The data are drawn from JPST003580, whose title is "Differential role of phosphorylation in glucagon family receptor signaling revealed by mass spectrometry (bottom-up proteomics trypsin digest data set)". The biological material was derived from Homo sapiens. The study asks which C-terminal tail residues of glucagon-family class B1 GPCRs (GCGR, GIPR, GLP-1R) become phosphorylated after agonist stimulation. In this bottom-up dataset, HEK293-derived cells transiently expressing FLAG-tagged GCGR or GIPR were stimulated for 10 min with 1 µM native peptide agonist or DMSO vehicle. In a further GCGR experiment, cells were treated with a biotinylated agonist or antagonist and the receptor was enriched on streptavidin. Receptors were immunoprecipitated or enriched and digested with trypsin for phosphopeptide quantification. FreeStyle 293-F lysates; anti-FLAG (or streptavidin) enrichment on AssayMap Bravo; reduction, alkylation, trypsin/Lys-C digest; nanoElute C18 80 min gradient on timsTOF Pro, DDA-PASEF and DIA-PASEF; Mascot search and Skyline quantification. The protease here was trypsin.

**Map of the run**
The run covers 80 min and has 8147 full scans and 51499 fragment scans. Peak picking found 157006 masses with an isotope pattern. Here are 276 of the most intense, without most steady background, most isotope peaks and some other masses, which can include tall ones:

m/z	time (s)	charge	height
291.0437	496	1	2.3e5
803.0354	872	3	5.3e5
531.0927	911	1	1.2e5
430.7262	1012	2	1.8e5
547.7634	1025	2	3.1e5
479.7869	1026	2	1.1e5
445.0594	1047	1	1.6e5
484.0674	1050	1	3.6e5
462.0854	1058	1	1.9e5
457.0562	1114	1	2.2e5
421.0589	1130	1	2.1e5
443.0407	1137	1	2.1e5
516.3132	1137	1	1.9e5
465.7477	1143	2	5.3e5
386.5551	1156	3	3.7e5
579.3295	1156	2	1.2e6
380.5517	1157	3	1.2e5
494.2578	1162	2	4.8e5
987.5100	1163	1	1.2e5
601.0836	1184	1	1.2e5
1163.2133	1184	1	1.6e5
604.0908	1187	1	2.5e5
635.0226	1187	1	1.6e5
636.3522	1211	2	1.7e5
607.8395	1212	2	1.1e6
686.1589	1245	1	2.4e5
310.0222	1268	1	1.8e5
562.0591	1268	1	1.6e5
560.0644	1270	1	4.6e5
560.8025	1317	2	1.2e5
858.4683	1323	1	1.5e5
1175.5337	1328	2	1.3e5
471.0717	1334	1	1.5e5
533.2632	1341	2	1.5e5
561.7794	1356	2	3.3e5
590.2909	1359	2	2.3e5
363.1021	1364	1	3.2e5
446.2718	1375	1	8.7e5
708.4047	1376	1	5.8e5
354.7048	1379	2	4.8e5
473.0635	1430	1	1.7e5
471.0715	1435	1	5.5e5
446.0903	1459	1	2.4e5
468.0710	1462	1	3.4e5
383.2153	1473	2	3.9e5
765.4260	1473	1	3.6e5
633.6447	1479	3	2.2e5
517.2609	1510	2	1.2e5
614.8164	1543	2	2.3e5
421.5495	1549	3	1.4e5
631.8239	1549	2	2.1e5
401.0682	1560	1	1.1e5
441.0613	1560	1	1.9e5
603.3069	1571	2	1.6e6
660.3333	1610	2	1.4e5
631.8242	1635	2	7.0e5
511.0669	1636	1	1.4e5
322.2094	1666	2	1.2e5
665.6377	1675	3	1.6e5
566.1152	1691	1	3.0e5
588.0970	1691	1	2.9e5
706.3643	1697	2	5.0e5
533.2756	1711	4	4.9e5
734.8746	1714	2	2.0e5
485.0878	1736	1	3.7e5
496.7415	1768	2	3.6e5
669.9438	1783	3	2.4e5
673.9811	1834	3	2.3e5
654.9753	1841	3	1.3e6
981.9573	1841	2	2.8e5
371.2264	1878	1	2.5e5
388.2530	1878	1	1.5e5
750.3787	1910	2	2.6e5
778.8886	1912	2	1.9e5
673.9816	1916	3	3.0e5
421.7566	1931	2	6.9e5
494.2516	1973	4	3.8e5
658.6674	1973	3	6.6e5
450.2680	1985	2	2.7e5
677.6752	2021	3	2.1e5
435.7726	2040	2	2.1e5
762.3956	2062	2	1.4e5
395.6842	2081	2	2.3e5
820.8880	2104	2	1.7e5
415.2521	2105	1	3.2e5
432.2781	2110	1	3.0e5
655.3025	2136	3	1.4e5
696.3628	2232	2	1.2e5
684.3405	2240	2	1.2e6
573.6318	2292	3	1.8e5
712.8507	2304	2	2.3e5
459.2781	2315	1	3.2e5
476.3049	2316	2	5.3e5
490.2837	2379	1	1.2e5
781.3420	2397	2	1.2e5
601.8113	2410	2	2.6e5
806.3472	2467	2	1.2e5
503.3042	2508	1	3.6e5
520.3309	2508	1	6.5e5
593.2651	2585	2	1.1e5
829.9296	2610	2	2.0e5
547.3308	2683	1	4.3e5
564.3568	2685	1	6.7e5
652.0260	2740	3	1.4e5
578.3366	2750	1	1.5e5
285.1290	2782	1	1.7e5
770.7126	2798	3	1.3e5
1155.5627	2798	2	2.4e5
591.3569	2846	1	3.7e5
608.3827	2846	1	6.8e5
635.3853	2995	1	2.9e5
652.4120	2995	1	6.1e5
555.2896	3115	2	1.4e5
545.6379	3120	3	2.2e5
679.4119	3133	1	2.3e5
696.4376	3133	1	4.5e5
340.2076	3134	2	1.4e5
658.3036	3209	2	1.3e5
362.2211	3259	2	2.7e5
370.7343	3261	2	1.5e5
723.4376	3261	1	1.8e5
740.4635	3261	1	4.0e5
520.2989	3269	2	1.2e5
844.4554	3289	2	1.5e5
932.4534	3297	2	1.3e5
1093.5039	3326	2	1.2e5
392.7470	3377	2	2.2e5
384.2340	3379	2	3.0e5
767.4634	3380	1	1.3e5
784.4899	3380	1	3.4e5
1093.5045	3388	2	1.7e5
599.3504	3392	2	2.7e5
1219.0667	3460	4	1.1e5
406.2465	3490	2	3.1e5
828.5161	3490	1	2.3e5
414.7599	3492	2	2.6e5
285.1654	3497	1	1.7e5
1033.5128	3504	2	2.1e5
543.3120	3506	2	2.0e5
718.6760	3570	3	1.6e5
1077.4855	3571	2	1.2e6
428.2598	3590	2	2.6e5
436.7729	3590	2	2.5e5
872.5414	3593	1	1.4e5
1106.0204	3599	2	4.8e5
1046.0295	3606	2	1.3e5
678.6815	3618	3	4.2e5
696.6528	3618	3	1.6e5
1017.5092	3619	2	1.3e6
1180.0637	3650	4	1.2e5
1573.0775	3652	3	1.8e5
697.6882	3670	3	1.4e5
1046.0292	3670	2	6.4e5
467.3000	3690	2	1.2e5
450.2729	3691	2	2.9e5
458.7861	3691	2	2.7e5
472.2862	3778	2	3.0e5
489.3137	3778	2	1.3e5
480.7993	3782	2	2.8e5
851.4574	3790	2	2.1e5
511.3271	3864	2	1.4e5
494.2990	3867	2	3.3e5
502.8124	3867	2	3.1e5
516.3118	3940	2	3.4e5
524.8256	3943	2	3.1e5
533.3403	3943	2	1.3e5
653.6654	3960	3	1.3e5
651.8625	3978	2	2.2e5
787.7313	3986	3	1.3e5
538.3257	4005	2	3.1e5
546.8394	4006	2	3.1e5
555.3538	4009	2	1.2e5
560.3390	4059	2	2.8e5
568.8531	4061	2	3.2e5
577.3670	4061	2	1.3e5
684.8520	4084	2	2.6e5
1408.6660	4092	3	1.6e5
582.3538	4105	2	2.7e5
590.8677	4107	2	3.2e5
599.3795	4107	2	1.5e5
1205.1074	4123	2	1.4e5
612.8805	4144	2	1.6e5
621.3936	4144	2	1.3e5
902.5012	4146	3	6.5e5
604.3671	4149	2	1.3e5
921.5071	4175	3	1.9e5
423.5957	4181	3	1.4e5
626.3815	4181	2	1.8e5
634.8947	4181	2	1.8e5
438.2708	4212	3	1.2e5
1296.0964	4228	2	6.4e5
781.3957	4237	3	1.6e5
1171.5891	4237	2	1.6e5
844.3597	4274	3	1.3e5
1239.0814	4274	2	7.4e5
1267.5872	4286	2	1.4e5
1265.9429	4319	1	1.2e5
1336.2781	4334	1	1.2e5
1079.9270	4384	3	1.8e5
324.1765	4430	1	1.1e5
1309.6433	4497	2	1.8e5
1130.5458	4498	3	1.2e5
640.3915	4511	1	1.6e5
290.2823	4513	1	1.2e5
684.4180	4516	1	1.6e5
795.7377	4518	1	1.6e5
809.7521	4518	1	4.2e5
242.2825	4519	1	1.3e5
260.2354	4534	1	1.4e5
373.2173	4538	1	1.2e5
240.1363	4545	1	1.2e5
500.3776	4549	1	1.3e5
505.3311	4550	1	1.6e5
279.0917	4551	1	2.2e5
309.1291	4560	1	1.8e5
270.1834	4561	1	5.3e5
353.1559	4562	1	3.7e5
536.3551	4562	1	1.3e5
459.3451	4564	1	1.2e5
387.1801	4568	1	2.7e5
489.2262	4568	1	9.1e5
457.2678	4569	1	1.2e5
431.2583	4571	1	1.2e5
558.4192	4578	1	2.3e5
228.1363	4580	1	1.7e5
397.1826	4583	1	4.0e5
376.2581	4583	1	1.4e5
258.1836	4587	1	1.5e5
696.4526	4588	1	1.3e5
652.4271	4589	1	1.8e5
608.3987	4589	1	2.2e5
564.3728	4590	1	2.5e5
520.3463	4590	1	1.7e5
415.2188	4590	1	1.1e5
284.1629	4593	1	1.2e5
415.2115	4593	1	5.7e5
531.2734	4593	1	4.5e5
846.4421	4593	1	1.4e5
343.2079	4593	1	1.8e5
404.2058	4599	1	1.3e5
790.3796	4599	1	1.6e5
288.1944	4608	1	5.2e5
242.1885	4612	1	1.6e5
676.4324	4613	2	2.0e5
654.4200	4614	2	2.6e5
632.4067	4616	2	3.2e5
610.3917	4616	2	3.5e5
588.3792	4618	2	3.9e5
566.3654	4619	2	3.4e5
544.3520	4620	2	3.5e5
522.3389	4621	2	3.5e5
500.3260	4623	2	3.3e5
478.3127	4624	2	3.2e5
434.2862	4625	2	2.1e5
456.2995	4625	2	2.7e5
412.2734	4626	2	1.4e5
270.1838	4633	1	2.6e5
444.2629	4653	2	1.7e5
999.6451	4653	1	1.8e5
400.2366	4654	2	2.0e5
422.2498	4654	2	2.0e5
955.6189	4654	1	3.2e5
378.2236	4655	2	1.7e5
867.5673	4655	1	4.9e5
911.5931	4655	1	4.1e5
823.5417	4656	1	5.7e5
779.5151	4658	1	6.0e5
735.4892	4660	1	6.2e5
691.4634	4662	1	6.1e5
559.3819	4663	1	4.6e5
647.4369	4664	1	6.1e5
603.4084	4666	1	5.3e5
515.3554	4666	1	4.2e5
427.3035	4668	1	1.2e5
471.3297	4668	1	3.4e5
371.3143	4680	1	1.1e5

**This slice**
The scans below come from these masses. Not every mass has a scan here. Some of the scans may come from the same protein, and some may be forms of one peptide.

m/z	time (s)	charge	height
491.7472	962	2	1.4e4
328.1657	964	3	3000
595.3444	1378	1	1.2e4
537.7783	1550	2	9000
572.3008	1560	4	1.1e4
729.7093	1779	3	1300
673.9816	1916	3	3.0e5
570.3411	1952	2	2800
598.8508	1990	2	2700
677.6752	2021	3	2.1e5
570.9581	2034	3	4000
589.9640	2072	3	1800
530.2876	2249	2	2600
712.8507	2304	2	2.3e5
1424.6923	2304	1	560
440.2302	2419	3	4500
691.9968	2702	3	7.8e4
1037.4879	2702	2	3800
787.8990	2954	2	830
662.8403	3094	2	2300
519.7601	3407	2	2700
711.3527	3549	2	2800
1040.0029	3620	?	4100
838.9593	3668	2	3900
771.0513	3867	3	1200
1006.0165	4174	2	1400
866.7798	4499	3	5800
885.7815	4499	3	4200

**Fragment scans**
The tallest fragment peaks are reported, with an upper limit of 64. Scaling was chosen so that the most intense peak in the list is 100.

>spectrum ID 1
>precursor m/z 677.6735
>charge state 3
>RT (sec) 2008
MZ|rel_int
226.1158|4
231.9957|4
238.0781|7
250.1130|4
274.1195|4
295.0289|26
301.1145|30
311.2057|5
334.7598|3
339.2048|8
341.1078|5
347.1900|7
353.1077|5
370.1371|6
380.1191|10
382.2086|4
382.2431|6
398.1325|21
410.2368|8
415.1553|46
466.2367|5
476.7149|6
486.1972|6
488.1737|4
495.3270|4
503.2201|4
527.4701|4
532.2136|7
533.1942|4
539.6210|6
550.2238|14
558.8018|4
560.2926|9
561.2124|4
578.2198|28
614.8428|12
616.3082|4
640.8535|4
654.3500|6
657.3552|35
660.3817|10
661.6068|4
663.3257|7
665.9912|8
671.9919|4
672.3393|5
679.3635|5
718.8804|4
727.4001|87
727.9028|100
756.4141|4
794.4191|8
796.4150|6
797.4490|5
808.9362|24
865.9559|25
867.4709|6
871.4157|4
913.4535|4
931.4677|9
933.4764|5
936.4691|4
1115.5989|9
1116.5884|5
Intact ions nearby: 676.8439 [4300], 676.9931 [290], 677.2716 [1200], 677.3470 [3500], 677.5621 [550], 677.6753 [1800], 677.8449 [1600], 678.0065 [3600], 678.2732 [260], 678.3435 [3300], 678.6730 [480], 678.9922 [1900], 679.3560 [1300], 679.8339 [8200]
First choice: (cam)-DQNYPGAIAIHHPNVAEK (70%)
Ions assigned: 347.1900 -> y3; 657.3552 -> y6; 794.4191 -> y7; 931.4677 -> y8; 466.2367 -> y8²⁺; 1115.5989 -> y10; 614.8428 -> y11²⁺; 727.4001 -> y14²⁺; 808.9362 -> y15²⁺; 539.6210 -> y15³⁺; 865.9559 -> y16²⁺; 301.1145 -> b2; 415.1553 -> b3; 578.2198 -> b4; 913.4535 -> y8-H2O; 718.8804 -> y14-NH3²⁺; 398.1325 -> b3-NH3; 550.2238 -> a4; 671.9919 -> p-NH3³⁺; 339.2048 -> int. PGAI; 382.2086 -> int. PNVA; 410.2368 -> int. PGAIA; 727.9028 -> y14²⁺ 13C

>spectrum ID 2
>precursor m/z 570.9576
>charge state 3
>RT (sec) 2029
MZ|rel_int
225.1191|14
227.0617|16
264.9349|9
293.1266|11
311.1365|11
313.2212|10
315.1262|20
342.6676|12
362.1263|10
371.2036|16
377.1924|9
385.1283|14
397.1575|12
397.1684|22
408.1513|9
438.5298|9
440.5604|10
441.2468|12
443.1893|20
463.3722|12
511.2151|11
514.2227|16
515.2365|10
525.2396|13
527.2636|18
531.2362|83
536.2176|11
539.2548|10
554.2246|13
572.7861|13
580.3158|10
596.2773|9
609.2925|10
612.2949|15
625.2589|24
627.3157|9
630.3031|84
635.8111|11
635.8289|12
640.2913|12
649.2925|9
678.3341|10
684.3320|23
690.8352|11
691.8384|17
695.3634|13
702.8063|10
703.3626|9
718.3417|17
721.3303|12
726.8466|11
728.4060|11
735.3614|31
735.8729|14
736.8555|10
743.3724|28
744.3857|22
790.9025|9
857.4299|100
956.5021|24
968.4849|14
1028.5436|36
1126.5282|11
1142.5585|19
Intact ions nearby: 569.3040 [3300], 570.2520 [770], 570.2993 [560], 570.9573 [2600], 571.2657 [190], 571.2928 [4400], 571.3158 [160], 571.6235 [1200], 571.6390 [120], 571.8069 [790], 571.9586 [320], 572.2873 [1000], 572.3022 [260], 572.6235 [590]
First choice: LQAQQDAVNIVC(cam)HSK (99%)
Ions assigned: 371.2036 -> y3; 531.2362 -> y4; 630.3031 -> y5; 857.4299 -> y7; 956.5021 -> y8; 1142.5585 -> y10; 635.8111 -> y11²⁺; 735.3614 -> y13²⁺; 441.2468 -> b4; 684.3320 -> b6; 968.4849 -> b9; 612.2949 -> y5-H2O; 690.8352 -> y12-H2O²⁺; 726.8466 -> y13-NH3²⁺; 225.1191 -> b2-NH3; 385.1283 -> int. C(cam)HS; 397.1684 -> int. VC(cam)H; 443.1893 -> int. AQQD

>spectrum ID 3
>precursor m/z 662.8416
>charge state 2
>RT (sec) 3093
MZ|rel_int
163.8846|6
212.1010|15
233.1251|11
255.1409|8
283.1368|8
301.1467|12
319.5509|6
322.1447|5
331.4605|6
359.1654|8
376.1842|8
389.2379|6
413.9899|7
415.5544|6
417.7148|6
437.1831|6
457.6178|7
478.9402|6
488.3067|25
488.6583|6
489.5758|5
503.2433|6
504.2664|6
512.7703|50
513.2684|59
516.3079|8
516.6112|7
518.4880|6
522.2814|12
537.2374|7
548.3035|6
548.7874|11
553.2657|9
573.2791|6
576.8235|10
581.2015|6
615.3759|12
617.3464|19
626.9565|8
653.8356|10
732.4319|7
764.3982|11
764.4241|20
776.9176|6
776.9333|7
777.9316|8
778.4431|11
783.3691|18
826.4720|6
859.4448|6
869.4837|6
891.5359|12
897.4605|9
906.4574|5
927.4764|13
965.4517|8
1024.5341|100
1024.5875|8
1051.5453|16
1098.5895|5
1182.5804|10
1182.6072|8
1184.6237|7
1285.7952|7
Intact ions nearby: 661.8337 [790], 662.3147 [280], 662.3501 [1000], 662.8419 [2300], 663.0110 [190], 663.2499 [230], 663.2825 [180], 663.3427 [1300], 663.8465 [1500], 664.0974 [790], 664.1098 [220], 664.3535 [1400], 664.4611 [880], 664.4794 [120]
First choice: AASAPYFEVLEK (99%)
Ions assigned: 389.2379 -> y3; 488.3067 -> y4; 617.3464 -> y5; 764.4241 -> y6; 927.4764 -> y7; 1024.5341 -> y8; 512.7703 -> y8²⁺; 1182.6072 -> y10; 301.1467 -> b4; 504.2664 -> y8-NH3²⁺; 212.1010 -> b3-H2O; 283.1368 -> b4-H2O; 653.8356 -> p-H2O²⁺; 376.1842 -> int. FEV; 513.2684 -> y8²⁺ 13C

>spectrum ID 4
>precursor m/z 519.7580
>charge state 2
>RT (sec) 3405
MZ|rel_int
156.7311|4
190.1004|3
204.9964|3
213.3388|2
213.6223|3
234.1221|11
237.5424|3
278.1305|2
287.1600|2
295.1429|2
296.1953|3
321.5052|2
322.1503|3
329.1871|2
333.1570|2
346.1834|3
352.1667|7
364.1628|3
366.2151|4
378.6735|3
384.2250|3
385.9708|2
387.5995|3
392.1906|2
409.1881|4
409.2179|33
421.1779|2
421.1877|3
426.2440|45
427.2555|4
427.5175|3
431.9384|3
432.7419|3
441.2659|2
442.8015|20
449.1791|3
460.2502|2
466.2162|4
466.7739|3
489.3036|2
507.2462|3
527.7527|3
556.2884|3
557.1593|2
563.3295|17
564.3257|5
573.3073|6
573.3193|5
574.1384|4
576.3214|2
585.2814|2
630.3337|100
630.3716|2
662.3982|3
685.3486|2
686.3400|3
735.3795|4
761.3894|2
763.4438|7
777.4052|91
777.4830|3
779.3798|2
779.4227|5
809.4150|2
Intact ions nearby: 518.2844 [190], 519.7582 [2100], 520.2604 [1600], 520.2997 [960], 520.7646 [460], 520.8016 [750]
First choice: (cam)-GFFGFPGPR (70%)
Ions assigned: 329.1871 -> y3; 426.2440 -> y4; 573.3193 -> y5; 287.1600 -> y5²⁺; 630.3337 -> y6; 777.4052 -> y7; 409.1881 -> b3; 466.2162 -> b4; 409.2179 -> y4-NH3; 556.2884 -> y5-NH3; 234.1221 -> a2; 295.1429 -> int. FF; 352.1667 -> int. FFG

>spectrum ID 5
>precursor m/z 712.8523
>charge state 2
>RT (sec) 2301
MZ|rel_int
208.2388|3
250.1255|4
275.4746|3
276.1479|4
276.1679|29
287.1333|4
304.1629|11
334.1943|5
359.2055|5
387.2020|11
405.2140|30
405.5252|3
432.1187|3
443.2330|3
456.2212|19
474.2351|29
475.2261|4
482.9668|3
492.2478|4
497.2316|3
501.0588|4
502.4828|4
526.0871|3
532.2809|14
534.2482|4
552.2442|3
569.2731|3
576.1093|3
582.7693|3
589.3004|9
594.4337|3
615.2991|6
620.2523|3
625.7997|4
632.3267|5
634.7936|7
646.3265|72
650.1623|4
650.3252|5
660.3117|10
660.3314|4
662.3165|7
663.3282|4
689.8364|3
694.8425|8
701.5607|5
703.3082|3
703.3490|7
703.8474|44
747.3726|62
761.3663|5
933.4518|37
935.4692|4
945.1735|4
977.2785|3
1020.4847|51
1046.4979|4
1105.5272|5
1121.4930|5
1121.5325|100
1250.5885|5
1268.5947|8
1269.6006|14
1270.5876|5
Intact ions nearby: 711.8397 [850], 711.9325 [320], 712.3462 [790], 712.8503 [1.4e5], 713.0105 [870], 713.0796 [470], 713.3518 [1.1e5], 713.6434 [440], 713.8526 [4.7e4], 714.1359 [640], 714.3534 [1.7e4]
First choice: (cam)-VFTSWTGGGAAASR (85%)
Ions assigned: 532.2809 -> y6; 589.3004 -> y7; 646.3265 -> y8; 747.3726 -> y9; 933.4518 -> y10; 1020.4847 -> y11; 1121.5325 -> y12; 1268.5947 -> y13; 634.7936 -> y13²⁺; 304.1629 -> b2; 405.2140 -> b3; 492.2478 -> b4; 1250.5885 -> b13; 625.7997 -> y13-H2O²⁺; 387.2020 -> b3-H2O; 474.2351 -> b4-H2O; 660.3117 -> b5-H2O; 761.3663 -> b6-H2O; 276.1679 -> a2; 703.8474 -> p-H2O²⁺

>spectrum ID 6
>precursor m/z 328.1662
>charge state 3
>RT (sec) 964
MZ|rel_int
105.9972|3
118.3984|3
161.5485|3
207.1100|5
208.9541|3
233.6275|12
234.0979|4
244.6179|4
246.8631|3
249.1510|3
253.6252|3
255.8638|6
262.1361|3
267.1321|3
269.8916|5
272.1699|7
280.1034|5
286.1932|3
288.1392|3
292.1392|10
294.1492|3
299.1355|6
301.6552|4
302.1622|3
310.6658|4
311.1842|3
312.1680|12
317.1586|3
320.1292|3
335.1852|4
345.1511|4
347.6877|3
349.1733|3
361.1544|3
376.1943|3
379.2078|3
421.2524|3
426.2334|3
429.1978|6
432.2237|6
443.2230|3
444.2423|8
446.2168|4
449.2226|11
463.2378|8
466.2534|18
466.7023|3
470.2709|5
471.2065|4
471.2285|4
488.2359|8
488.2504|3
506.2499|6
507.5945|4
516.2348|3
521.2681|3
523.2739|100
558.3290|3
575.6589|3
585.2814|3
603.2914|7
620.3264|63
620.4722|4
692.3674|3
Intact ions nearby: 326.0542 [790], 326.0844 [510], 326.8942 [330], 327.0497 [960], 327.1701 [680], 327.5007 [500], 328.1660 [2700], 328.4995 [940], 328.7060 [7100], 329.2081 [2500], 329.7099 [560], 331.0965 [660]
First choice: GSFAPGHGPR (99%)
Ions assigned: 272.1699 -> y2; 466.2534 -> y4; 233.6275 -> y4²⁺; 523.2739 -> y5; 262.1361 -> y5²⁺; 620.3264 -> y6; 310.6658 -> y6²⁺; 463.2378 -> y9²⁺; 311.1842 -> y3-H2O; 312.1680 -> y3-NH3; 449.2226 -> y4-NH3; 506.2499 -> y5-NH3; 253.6252 -> y5-NH3²⁺; 603.2914 -> y6-NH3; 345.1511 -> b4-H2O; 292.1392 -> int. PGH; 446.2168 -> int. PGHGP

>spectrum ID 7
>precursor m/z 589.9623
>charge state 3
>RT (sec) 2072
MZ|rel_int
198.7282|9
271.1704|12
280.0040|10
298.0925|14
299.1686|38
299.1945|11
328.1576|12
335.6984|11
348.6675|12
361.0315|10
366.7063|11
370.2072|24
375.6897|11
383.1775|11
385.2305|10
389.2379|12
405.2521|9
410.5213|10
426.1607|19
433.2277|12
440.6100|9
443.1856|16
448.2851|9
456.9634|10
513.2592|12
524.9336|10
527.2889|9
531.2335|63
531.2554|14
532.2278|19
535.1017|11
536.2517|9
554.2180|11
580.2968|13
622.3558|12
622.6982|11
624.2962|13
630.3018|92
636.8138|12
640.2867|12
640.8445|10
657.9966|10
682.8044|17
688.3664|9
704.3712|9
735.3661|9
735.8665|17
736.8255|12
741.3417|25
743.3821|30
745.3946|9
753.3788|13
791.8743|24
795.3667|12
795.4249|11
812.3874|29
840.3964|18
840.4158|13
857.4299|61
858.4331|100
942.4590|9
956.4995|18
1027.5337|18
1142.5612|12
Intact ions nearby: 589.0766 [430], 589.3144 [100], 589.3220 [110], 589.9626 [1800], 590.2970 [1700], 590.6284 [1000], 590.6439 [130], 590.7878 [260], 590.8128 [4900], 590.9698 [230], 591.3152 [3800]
Relative to scan 2, the neutral mass is about 57.01 Da heavier. Recurring here: that scan's y4, y5, y7, y8, y10 and y13²⁺. Moved by the same mass: scan 2's b6 to 741.3417.
First choice: (cam)-LQAQQDAVNIVC(cam)HSK (70%)
Ions assigned: 531.2335 -> y4; 630.3018 -> y5; 743.3821 -> y6; 857.4299 -> y7; 956.4995 -> y8; 1027.5337 -> y9; 1142.5612 -> y10; 735.3661 -> y13²⁺; 299.1686 -> b2; 370.2072 -> b3; 741.3417 -> b6; 812.3874 -> b7; 840.3964 -> y7-NH3; 795.3667 -> b7-NH3; 443.1856 -> int. AQQD

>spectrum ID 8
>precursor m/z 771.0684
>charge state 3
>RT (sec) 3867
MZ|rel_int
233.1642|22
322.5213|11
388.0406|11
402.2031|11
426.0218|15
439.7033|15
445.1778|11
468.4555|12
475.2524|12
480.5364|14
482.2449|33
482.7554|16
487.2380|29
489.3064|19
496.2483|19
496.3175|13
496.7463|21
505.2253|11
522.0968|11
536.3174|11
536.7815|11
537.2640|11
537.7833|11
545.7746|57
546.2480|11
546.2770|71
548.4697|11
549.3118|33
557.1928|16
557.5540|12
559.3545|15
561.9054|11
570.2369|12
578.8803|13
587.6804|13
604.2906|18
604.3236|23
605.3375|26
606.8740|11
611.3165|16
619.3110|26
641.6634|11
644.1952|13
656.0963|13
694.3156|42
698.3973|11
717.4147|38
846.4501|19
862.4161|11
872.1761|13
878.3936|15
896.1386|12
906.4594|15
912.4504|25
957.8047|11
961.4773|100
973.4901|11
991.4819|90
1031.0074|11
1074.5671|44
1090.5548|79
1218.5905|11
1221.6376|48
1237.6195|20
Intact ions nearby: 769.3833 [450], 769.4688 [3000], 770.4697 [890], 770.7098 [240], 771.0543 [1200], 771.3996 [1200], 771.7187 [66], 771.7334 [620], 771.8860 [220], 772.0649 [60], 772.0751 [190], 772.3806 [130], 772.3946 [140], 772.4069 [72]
First choice: VAEEH(cam)APSIVFIDEIDAIGTK (30%); (cam)-VAEEHAPSIVFIDEIDAIGTK (20%); VAEE(cam)HAPSIVFIDEIDAIGTK (5%); VAE(cam)EHAPSIVFIDEIDAIGTK (5%)
Too few site-determining ions to place the modification firmly.
Ions assigned (first sequence): 489.3064 -> y5; 604.3236 -> y6; 717.4147 -> y7; 846.4501 -> y8; 961.4773 -> y9; 1074.5671 -> y10; 537.7833 -> y10²⁺; 1221.6376 -> y11; 611.3165 -> y11²⁺; 694.3156 -> b6; 878.3936 -> b8; 439.7033 -> b8²⁺; 991.4819 -> b9; 496.2483 -> b9²⁺; 1090.5548 -> b10; 545.7746 -> b10²⁺; 1237.6195 -> b11; 619.3110 -> b11²⁺; 973.4901 -> b9-H2O; 487.2380 -> b9-H2O²⁺; 536.7815 -> b10-H2O²⁺; 475.2524 -> int. VFID; 505.2253 -> int. FIDE; 496.7463 -> b9²⁺ 13C; 546.2770 -> b10²⁺ 13C

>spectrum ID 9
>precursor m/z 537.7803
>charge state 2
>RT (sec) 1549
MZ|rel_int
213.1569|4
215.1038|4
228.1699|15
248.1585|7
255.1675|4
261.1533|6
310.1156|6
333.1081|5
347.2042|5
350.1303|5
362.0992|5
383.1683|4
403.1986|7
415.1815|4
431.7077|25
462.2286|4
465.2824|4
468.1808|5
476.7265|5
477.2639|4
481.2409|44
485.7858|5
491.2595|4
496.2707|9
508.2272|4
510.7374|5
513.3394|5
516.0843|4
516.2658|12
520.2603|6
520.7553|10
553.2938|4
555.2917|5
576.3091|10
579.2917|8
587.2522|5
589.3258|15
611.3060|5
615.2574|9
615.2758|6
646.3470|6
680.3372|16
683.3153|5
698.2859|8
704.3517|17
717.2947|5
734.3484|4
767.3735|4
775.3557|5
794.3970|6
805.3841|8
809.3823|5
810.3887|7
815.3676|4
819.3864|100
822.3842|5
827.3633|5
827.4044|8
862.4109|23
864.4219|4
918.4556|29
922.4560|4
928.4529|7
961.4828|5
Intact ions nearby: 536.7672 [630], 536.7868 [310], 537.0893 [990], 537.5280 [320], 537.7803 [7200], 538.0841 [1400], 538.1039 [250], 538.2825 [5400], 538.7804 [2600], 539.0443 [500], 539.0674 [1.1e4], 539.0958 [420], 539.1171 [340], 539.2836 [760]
First choice: (cam)-VVDDELATR (85%)
Ions assigned: 347.2042 -> y3; 589.3258 -> y5; 704.3517 -> y6; 819.3864 -> y7; 918.4556 -> y8; 615.2574 -> b5; 228.1699 -> a2

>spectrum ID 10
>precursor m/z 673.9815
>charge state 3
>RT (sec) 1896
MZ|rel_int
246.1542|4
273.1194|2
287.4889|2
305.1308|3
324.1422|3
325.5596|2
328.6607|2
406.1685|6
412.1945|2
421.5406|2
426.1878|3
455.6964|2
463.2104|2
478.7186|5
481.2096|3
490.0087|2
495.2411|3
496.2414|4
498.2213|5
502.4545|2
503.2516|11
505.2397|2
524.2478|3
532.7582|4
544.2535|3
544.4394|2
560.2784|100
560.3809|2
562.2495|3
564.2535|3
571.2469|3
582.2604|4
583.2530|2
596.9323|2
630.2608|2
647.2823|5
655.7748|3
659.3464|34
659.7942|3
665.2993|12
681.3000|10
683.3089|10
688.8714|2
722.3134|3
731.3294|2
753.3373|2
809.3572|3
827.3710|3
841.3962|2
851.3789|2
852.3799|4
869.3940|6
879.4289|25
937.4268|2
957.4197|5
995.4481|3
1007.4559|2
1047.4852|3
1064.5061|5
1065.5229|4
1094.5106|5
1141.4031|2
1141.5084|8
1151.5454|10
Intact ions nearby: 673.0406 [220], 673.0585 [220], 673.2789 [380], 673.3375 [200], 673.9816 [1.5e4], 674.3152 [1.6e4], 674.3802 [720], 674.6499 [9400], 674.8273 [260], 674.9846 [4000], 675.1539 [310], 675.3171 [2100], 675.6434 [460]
First choice: unassigned

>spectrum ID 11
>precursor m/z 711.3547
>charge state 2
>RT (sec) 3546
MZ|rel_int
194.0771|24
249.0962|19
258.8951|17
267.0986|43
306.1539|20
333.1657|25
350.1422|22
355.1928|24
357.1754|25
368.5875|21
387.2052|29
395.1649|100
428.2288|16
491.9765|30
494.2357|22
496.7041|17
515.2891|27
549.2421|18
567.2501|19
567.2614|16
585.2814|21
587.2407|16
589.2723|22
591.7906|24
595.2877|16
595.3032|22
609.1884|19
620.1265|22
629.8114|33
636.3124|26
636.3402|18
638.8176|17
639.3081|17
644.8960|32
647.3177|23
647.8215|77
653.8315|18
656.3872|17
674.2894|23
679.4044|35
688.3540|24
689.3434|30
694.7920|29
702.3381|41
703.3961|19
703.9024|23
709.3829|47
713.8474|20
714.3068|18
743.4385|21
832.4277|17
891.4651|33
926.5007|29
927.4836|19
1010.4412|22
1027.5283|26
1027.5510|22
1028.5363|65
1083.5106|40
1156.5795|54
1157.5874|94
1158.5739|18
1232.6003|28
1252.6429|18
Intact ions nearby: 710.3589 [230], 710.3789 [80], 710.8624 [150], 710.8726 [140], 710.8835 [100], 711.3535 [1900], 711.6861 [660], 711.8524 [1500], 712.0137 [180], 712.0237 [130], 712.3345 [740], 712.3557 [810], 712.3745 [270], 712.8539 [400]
First choice: (cam)-AHETAFLSWFR (75%); AH(cam)ETAFLSWFR (5%)
Too few site-determining ions to place the modification firmly.
Ions assigned (first sequence): 595.3032 -> y4; 428.2288 -> y6²⁺; 926.5007 -> y7; 1027.5283 -> y8; 1156.5795 -> y9; 647.3177 -> y10²⁺; 395.1649 -> b3; 567.2501 -> b5; 714.3068 -> b6; 638.8176 -> y10-NH3²⁺; 549.2421 -> b5-H2O; 702.3381 -> p-H2O²⁺

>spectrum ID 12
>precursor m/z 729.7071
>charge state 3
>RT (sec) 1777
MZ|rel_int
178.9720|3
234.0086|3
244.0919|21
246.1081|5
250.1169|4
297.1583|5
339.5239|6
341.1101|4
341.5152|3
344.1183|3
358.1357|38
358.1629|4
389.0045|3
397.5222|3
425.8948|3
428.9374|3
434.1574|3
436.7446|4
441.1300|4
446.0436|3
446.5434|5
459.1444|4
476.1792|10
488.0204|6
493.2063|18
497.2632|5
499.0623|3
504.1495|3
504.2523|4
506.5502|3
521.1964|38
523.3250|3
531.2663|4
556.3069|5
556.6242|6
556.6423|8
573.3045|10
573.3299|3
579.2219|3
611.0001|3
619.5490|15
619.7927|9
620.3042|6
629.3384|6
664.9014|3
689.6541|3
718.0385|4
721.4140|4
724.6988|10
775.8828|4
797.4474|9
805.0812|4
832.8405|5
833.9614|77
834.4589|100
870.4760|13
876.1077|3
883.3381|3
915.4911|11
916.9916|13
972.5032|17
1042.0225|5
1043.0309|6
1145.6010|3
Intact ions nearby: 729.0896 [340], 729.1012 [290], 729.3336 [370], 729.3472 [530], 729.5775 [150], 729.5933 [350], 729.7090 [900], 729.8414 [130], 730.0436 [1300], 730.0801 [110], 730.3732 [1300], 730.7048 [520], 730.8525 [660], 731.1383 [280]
First choice: DQNYPGAIAIHHPNVAE(cam)KR (20%); DQNYPGAIAIHHPNVAEK(cam)R (15%)
Too few site-determining ions to place the modification firmly.
Ions assigned (first sequence): 870.4760 -> y7; 629.3384 -> y10²⁺; 721.4140 -> y12²⁺; 833.9614 -> y15²⁺; 915.4911 -> y16²⁺; 972.5032 -> y17²⁺; 244.0919 -> b2; 358.1357 -> b3; 521.1964 -> b4; 341.1101 -> b3-NH3; 493.2063 -> a4; 523.3250 -> int. PGAIAI; 834.4589 -> y15²⁺ 13C

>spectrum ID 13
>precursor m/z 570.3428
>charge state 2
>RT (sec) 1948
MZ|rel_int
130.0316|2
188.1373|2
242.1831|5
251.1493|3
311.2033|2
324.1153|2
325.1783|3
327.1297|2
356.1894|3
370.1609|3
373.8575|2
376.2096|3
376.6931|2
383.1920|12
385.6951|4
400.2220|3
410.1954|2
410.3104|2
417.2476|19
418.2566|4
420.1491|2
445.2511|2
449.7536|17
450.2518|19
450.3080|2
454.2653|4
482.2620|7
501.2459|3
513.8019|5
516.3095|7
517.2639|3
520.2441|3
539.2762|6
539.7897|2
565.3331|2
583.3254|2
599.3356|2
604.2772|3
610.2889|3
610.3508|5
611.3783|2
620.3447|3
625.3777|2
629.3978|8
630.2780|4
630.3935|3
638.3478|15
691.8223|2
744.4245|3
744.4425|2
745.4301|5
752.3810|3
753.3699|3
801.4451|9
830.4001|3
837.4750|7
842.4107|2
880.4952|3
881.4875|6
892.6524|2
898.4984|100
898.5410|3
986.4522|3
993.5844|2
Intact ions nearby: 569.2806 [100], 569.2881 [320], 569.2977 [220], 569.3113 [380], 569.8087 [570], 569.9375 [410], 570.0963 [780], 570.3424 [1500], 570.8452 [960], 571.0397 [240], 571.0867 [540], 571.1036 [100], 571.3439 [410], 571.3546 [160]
First choice: LKPGDLVGVNK (99%)
Ions assigned: 417.2476 -> y4; 516.3095 -> y5; 629.3978 -> y6; 744.4245 -> y7; 801.4451 -> y8; 898.4984 -> y9; 449.7536 -> y9²⁺; 513.8019 -> y10²⁺; 242.1831 -> b2; 993.5844 -> b10; 400.2220 -> y4-NH3; 880.4952 -> y9-H2O; 383.1920 -> int. PGDL; 482.2620 -> int. PGDLV; 450.2518 -> y9²⁺ 13C

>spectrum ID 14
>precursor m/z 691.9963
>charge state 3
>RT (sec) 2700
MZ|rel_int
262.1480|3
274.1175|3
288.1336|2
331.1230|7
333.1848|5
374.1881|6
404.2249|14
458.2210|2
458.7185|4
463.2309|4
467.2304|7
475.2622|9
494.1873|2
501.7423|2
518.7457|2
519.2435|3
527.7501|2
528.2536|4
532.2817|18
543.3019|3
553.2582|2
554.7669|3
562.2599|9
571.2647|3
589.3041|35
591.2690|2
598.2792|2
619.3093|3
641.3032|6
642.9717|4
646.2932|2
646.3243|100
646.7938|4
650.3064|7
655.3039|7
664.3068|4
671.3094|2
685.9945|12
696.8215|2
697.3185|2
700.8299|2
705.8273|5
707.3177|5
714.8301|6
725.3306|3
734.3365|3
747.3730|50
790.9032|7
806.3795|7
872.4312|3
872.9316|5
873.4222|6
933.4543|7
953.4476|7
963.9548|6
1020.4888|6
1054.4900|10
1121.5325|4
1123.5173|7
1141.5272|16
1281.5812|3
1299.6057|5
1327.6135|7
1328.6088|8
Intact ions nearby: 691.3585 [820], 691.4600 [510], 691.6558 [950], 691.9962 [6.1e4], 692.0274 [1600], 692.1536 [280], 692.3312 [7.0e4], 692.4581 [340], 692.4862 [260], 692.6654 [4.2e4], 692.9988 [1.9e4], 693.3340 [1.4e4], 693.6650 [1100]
Against scan 5, this peptide measures about 649.28 Da heavier. Shared peaks include scan 5's y6, y7, y8, y9, y10, y11 and y12. Shifted by that mass: that scan's b2 to 953.4476 (b8 here), b3 to 1054.4900 (b9 here), b4 to 1141.5272 (b10 here).
First choice: SDQYGRVFTSWTGGGAAASR (99%)
Ions assigned: 262.1480 -> y2; 333.1848 -> y3; 404.2249 -> y4; 475.2622 -> y5; 532.2817 -> y6; 589.3041 -> y7; 646.3243 -> y8; 747.3730 -> y9; 374.1881 -> y9²⁺; 933.4543 -> y10; 467.2304 -> y10²⁺; 1020.4888 -> y11; 1121.5325 -> y12; 790.9032 -> y16²⁺; 872.4312 -> y17²⁺; 331.1230 -> b3; 494.1873 -> b4; 806.3795 -> b7; 953.4476 -> b8; 1054.4900 -> b9; 527.7501 -> b9²⁺; 1141.5272 -> b10; 571.2647 -> b10²⁺; 1327.6135 -> b11; 664.3068 -> b11²⁺; 714.8301 -> b12²⁺; 458.2210 -> y10-H2O²⁺; 458.7185 -> y10-NH3²⁺; 501.7423 -> y11-H2O²⁺; 518.7457 -> b9-H2O²⁺; 519.2435 -> b9-NH3²⁺; 1123.5173 -> b10-H2O; 562.2599 -> b10-H2O²⁺; 655.3039 -> b11-H2O²⁺; 705.8273 -> b12-H2O²⁺; 734.3365 -> b13-H2O²⁺; 1299.6057 -> a11; 685.9945 -> p-H2O³⁺; 274.1175 -> int. SW; 288.1336 -> int. WT; 872.9316 -> y17²⁺ 13C; 1328.6088 -> b11 13C

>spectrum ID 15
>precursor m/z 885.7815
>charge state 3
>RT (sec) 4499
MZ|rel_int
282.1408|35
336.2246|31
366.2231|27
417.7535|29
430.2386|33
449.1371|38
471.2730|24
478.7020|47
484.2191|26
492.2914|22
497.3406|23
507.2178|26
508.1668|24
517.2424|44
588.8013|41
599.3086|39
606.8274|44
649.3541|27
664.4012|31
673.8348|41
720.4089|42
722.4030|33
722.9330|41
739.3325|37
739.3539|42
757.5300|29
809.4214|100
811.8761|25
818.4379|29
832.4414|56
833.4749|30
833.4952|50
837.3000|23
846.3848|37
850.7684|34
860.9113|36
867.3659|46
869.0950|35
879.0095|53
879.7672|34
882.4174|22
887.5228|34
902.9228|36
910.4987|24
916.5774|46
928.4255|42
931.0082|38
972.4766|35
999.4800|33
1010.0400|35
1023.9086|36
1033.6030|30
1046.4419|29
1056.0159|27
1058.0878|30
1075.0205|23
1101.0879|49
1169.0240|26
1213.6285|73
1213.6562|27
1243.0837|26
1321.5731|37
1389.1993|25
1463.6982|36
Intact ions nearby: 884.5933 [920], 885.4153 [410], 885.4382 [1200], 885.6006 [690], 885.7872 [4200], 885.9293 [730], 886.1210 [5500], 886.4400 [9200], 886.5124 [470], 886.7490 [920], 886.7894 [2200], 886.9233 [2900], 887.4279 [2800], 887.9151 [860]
First choice: none found

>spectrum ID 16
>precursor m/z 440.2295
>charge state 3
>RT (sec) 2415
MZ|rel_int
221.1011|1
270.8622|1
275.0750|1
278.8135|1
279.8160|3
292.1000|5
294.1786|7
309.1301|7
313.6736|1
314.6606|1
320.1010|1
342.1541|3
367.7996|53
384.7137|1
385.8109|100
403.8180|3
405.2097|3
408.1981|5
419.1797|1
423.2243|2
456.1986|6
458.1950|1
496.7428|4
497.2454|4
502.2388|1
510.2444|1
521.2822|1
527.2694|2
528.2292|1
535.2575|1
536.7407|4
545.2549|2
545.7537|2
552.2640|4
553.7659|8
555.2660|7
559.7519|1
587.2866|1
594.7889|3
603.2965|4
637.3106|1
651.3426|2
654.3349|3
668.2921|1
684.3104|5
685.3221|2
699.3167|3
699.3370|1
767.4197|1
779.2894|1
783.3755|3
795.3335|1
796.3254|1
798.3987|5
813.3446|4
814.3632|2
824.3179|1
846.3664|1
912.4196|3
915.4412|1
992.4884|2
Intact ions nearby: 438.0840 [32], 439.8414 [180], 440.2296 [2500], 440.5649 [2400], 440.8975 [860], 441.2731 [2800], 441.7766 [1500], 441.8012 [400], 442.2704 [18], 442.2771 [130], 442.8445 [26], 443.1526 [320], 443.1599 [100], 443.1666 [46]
First choice: IEVGNLDGSMRK (60%)
Ions assigned: 521.2822 -> y4; 603.2965 -> y11²⁺; 798.3987 -> b8; 594.7889 -> y11-NH3²⁺

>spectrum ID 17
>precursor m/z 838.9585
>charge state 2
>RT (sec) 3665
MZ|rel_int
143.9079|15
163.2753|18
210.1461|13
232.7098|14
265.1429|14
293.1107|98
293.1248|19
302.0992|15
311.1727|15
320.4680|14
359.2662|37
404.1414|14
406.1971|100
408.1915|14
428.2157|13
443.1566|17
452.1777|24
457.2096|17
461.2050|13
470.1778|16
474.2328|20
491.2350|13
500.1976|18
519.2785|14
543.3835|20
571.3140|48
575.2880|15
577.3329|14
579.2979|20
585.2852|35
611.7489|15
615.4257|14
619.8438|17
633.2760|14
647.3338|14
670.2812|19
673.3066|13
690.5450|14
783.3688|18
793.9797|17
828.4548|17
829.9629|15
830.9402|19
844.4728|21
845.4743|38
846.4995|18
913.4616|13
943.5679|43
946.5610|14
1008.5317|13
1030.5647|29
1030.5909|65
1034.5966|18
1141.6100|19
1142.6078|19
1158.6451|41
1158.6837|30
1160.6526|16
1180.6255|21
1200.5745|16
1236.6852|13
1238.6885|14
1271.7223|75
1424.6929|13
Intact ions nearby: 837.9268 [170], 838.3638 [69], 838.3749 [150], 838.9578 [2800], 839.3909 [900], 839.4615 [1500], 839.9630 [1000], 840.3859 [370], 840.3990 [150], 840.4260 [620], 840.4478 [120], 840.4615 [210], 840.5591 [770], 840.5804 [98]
First choice: YEILQSVDDAAIVIK (99%)
Ions assigned: 359.2662 -> y3; 543.3835 -> y5; 844.4728 -> y8; 1030.5909 -> y10; 1158.6451 -> y11; 1271.7223 -> y12; 293.1107 -> b2; 406.1971 -> b3; 519.2785 -> b4; 647.3338 -> b5; 1141.6100 -> y11-NH3; 571.3140 -> y11-NH3²⁺; 829.9629 -> p-H2O²⁺; 302.0992 -> int. DDA; 1142.6078 -> y11-NH3 13C

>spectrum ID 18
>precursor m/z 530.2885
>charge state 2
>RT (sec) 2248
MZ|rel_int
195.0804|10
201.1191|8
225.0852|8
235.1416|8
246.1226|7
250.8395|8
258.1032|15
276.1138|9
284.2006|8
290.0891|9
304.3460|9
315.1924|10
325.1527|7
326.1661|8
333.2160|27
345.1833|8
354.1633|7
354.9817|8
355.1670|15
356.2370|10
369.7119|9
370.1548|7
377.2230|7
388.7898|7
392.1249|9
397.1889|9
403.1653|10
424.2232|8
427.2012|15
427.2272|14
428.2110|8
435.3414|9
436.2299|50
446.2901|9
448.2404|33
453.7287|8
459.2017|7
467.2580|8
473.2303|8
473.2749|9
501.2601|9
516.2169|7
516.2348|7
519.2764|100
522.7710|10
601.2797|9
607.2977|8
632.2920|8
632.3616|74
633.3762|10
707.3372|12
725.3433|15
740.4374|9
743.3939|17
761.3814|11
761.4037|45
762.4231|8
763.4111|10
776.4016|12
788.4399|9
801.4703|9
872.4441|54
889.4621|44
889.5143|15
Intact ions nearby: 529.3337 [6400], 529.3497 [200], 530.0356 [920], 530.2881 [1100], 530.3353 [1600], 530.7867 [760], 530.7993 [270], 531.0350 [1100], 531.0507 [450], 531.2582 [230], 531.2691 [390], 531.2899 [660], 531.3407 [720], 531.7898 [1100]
First choice: GIQEIADSVK (99%)
Ions assigned: 333.2160 -> y3; 448.2404 -> y4; 519.2764 -> y5; 632.3616 -> y6; 761.4037 -> y7; 889.4621 -> y8; 428.2110 -> b4; 743.3939 -> y7-H2O; 872.4441 -> y8-NH3; 436.2299 -> y8-H2O²⁺

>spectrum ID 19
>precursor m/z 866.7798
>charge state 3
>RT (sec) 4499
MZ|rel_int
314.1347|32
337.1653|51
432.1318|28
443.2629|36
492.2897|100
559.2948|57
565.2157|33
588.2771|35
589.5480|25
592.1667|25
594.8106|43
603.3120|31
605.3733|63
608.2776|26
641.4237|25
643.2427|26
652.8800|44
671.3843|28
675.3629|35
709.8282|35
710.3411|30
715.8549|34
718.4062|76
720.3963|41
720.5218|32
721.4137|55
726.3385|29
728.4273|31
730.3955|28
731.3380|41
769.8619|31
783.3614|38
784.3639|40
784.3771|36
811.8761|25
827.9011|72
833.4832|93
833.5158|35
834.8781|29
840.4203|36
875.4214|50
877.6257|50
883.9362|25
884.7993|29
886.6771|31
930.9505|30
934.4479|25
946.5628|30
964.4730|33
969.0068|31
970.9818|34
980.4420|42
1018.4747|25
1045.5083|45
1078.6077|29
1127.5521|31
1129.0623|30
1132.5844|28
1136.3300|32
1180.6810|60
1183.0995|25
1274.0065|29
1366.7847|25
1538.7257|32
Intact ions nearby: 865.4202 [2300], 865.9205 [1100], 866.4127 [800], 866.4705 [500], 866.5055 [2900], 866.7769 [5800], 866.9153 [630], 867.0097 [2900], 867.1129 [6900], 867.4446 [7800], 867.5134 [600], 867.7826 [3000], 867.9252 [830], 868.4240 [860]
First choice: GDPESPRPPALDDAFSILDLFLGR (90%)
Ions assigned: 492.2897 -> y4; 605.3733 -> y5; 720.3963 -> y6; 833.4832 -> y7; 946.5628 -> y8; 1180.6810 -> y10; 709.8282 -> b14²⁺; 783.3614 -> b15²⁺; 1127.5521 -> b21²⁺; 675.3629 -> y12-NH3²⁺; 565.2157 -> b6-H2O; 608.2776 -> b12-NH3²⁺; 930.9505 -> b18-H2O²⁺; 1045.5083 -> b20-NH3²⁺; 314.1347 -> int. PES

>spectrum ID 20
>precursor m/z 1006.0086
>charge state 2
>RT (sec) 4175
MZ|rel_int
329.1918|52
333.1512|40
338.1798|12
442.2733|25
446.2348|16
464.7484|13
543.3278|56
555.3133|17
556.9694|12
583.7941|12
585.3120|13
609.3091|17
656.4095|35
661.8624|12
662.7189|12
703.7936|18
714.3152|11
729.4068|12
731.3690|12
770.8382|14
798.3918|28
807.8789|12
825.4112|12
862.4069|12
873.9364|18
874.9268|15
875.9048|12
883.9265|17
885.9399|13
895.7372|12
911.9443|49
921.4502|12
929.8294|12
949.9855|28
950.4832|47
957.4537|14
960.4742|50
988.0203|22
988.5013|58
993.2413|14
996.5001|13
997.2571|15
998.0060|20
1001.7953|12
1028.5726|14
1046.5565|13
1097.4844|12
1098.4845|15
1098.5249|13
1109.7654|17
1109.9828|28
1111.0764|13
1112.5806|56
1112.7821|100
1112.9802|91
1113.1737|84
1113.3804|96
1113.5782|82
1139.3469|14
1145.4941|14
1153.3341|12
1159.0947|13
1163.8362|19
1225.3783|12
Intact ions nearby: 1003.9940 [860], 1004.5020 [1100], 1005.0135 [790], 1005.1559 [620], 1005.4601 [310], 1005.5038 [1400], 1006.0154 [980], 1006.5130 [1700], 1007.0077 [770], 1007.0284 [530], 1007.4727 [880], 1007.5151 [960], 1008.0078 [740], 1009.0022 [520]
First choice: (cam)-FQIYFDNC(cam)PLLTIPGR (75%)
Ions assigned: 329.1918 -> y3; 442.2733 -> y4; 543.3278 -> y5; 656.4095 -> y6; 333.1512 -> b2; 446.2348 -> b3; 609.3091 -> b4; 1145.4941 -> b8

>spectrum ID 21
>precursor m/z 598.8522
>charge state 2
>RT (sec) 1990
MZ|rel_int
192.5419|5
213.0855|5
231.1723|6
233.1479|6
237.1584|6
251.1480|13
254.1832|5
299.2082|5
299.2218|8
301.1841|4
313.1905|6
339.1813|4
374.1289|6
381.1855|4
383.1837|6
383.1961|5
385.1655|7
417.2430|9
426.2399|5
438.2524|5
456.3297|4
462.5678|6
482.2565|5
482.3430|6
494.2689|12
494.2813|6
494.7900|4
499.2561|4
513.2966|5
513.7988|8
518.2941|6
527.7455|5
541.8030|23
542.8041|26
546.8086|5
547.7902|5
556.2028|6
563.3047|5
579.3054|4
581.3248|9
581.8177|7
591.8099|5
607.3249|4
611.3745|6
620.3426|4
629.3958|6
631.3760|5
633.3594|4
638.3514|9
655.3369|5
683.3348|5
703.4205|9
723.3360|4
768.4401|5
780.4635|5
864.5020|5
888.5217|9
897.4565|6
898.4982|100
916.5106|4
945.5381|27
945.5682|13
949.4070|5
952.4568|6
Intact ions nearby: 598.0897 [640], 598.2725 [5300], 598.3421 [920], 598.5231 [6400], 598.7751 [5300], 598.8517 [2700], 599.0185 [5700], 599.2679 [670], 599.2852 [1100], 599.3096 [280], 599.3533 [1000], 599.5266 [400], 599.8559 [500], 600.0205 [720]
First choice: (cam)-LKPGDLVGVNK (35%)
Ions assigned: 417.2430 -> y4; 629.3958 -> y6; 898.4982 -> y9; 513.7988 -> y10²⁺; 299.2082 -> b2; 780.4635 -> b7; 482.2565 -> int. PGDLV

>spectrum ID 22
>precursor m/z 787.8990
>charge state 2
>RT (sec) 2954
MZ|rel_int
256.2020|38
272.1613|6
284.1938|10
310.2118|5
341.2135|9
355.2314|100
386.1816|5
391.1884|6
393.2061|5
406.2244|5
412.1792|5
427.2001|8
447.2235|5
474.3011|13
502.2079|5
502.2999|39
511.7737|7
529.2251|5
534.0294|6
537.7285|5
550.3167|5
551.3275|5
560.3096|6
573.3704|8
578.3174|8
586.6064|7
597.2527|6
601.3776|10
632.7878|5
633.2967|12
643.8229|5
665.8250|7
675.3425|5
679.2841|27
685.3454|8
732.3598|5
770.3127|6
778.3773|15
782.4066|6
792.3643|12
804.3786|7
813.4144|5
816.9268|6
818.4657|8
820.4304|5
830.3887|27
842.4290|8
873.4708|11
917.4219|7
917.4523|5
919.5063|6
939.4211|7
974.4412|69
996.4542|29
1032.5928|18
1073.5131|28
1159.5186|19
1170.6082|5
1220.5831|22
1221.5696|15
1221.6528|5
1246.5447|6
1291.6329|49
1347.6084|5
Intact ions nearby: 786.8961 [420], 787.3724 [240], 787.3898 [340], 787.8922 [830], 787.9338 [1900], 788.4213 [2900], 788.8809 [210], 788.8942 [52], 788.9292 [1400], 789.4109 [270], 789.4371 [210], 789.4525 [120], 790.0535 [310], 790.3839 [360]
First choice: (cam)-IIAFVGSPVEDNEK (40%)
Ions assigned: 830.3887 -> y7; 917.4219 -> y8; 974.4412 -> y9; 1073.5131 -> y10; 1220.5831 -> y11; 1291.6329 -> y12; 284.1938 -> b2; 355.2314 -> b3; 502.2999 -> b4; 601.3776 -> b5; 256.2020 -> a2

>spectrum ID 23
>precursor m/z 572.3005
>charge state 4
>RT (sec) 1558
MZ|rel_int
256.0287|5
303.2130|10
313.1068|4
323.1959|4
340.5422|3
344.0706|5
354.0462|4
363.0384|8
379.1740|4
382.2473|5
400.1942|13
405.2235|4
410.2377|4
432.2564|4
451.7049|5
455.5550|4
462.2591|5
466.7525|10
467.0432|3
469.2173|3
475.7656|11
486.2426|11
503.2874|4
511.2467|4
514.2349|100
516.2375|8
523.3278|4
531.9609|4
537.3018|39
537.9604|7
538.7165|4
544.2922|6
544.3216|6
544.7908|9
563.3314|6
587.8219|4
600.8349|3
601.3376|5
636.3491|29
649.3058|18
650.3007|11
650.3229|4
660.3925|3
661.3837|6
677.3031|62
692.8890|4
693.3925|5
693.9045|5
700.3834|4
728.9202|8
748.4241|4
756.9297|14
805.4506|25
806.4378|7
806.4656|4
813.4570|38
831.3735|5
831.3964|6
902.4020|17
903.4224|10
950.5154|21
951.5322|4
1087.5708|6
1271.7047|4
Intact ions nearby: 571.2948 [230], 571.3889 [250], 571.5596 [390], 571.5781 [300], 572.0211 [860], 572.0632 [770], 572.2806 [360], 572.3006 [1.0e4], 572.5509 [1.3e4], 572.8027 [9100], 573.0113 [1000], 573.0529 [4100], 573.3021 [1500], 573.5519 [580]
First choice: RDQNYPGAIAIHHPNVAEKR (99%)
Ions assigned: 303.2130 -> y2; 432.2564 -> y3; 503.2874 -> y4; 813.4570 -> y7; 950.5154 -> y8; 475.7656 -> y8²⁺; 1087.5708 -> y9; 544.2922 -> y9²⁺; 600.8349 -> y10²⁺; 1271.7047 -> y11; 636.3491 -> y11²⁺; 692.8890 -> y12²⁺; 462.2591 -> y12³⁺; 756.9297 -> y14²⁺; 805.4506 -> y15²⁺; 537.3018 -> y15³⁺; 400.1942 -> b3; 514.2349 -> b4; 677.3031 -> b5; 831.3735 -> b7; 902.4020 -> b8; 451.7049 -> b8²⁺; 466.7525 -> y8-H2O²⁺; 748.4241 -> y14-NH3²⁺; 379.1740 -> b6-NH3²⁺; 486.2426 -> a4; 649.3058 -> a5; 410.2377 -> int. PGAIA; 511.2467 -> int. PNVAE; 601.3376 -> y10²⁺ 13C; 693.3925 -> y12²⁺ 13C

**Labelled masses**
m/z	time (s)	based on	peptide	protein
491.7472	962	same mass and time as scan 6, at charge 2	GSFAPGHGPR	TMEM160
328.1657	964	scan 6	GSFAPGHGPR	TMEM160
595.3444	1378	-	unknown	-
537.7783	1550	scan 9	(cam)-VVDDELATR	PDHX
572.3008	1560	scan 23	RDQNYPGAIAIHHPNVAEKR	Protease 1 (P15636) of Achromobacter lyticus, a contaminant
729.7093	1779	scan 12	DQNYPGAIAIHHPNVAE(cam)KR (only a guess)	Protease 1 (P15636) of Achromobacter lyticus, a contaminant, if the peptide is right
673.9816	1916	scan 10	unknown	-
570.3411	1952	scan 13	LKPGDLVGVNK	PSMC3
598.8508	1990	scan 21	(cam)-LKPGDLVGVNK (only a guess)	PSMC3, if the peptide is right
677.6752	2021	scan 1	(cam)-DQNYPGAIAIHHPNVAEK (uncertain)	Protease 1 (P15636) of Achromobacter lyticus, a contaminant, if the peptide is right
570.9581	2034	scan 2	LQAQQDAVNIVC(cam)HSK	PSMD4
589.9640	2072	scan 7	(cam)-LQAQQDAVNIVC(cam)HSK (uncertain)	PSMD4, if the peptide is right
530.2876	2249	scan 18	GIQEIADSVK	PDHX
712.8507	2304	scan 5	(cam)-VFTSWTGGGAAASR	Protease 1 (P15636) of Achromobacter lyticus, a contaminant
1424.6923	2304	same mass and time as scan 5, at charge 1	(cam)-VFTSWTGGGAAASR	Protease 1 (P15636) of Achromobacter lyticus, a contaminant
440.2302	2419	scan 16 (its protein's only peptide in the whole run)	IEVGNLDGSMRK (uncertain)	LRP4, if the peptide is right (rests on one peptide)
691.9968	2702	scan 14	SDQYGRVFTSWTGGGAAASR	Protease 1 (P15636) of Achromobacter lyticus, a contaminant
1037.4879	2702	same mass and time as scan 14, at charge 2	SDQYGRVFTSWTGGGAAASR	Protease 1 (P15636) of Achromobacter lyticus, a contaminant
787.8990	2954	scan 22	(cam)-IIAFVGSPVEDNEK (only a guess)	PSMD4, if the peptide is right
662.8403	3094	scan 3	AASAPYFEVLEK	TUBGCP2
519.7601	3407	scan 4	(cam)-GFFGFPGPR (uncertain)	HAX1, if the peptide is right
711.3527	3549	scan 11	(cam)-AHETAFLSWFR (uncertain)	TMEM160, if the peptide is right
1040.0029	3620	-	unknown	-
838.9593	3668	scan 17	YEILQSVDDAAIVIK	ILF3
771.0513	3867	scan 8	VAEEH(cam)APSIVFIDEIDAIGTK (only a guess)	PSMC1, if the peptide is right
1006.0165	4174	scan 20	(cam)-FQIYFDNC(cam)PLLTIPGR (uncertain)	DHX15, if the peptide is right
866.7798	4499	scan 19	GDPESPRPPALDDAFSILDLFLGR	HAX1
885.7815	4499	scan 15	unknown	-

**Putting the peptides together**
- Scans 5, 14 and 23: 3 peptides of Protease 1 (P15636, Achromobacter lyticus), a common contaminant. These scans cover residues 342-361 and 429-448 of its 653 residues. Scans 1 and 12 may belong here too.
- Scans 9 and 18: 2 peptides of Pyruvate dehydrogenase protein X component, mitochondrial (PDHX, O00330). These scans cover residues 385-394 and 477-485 of its 501 residues.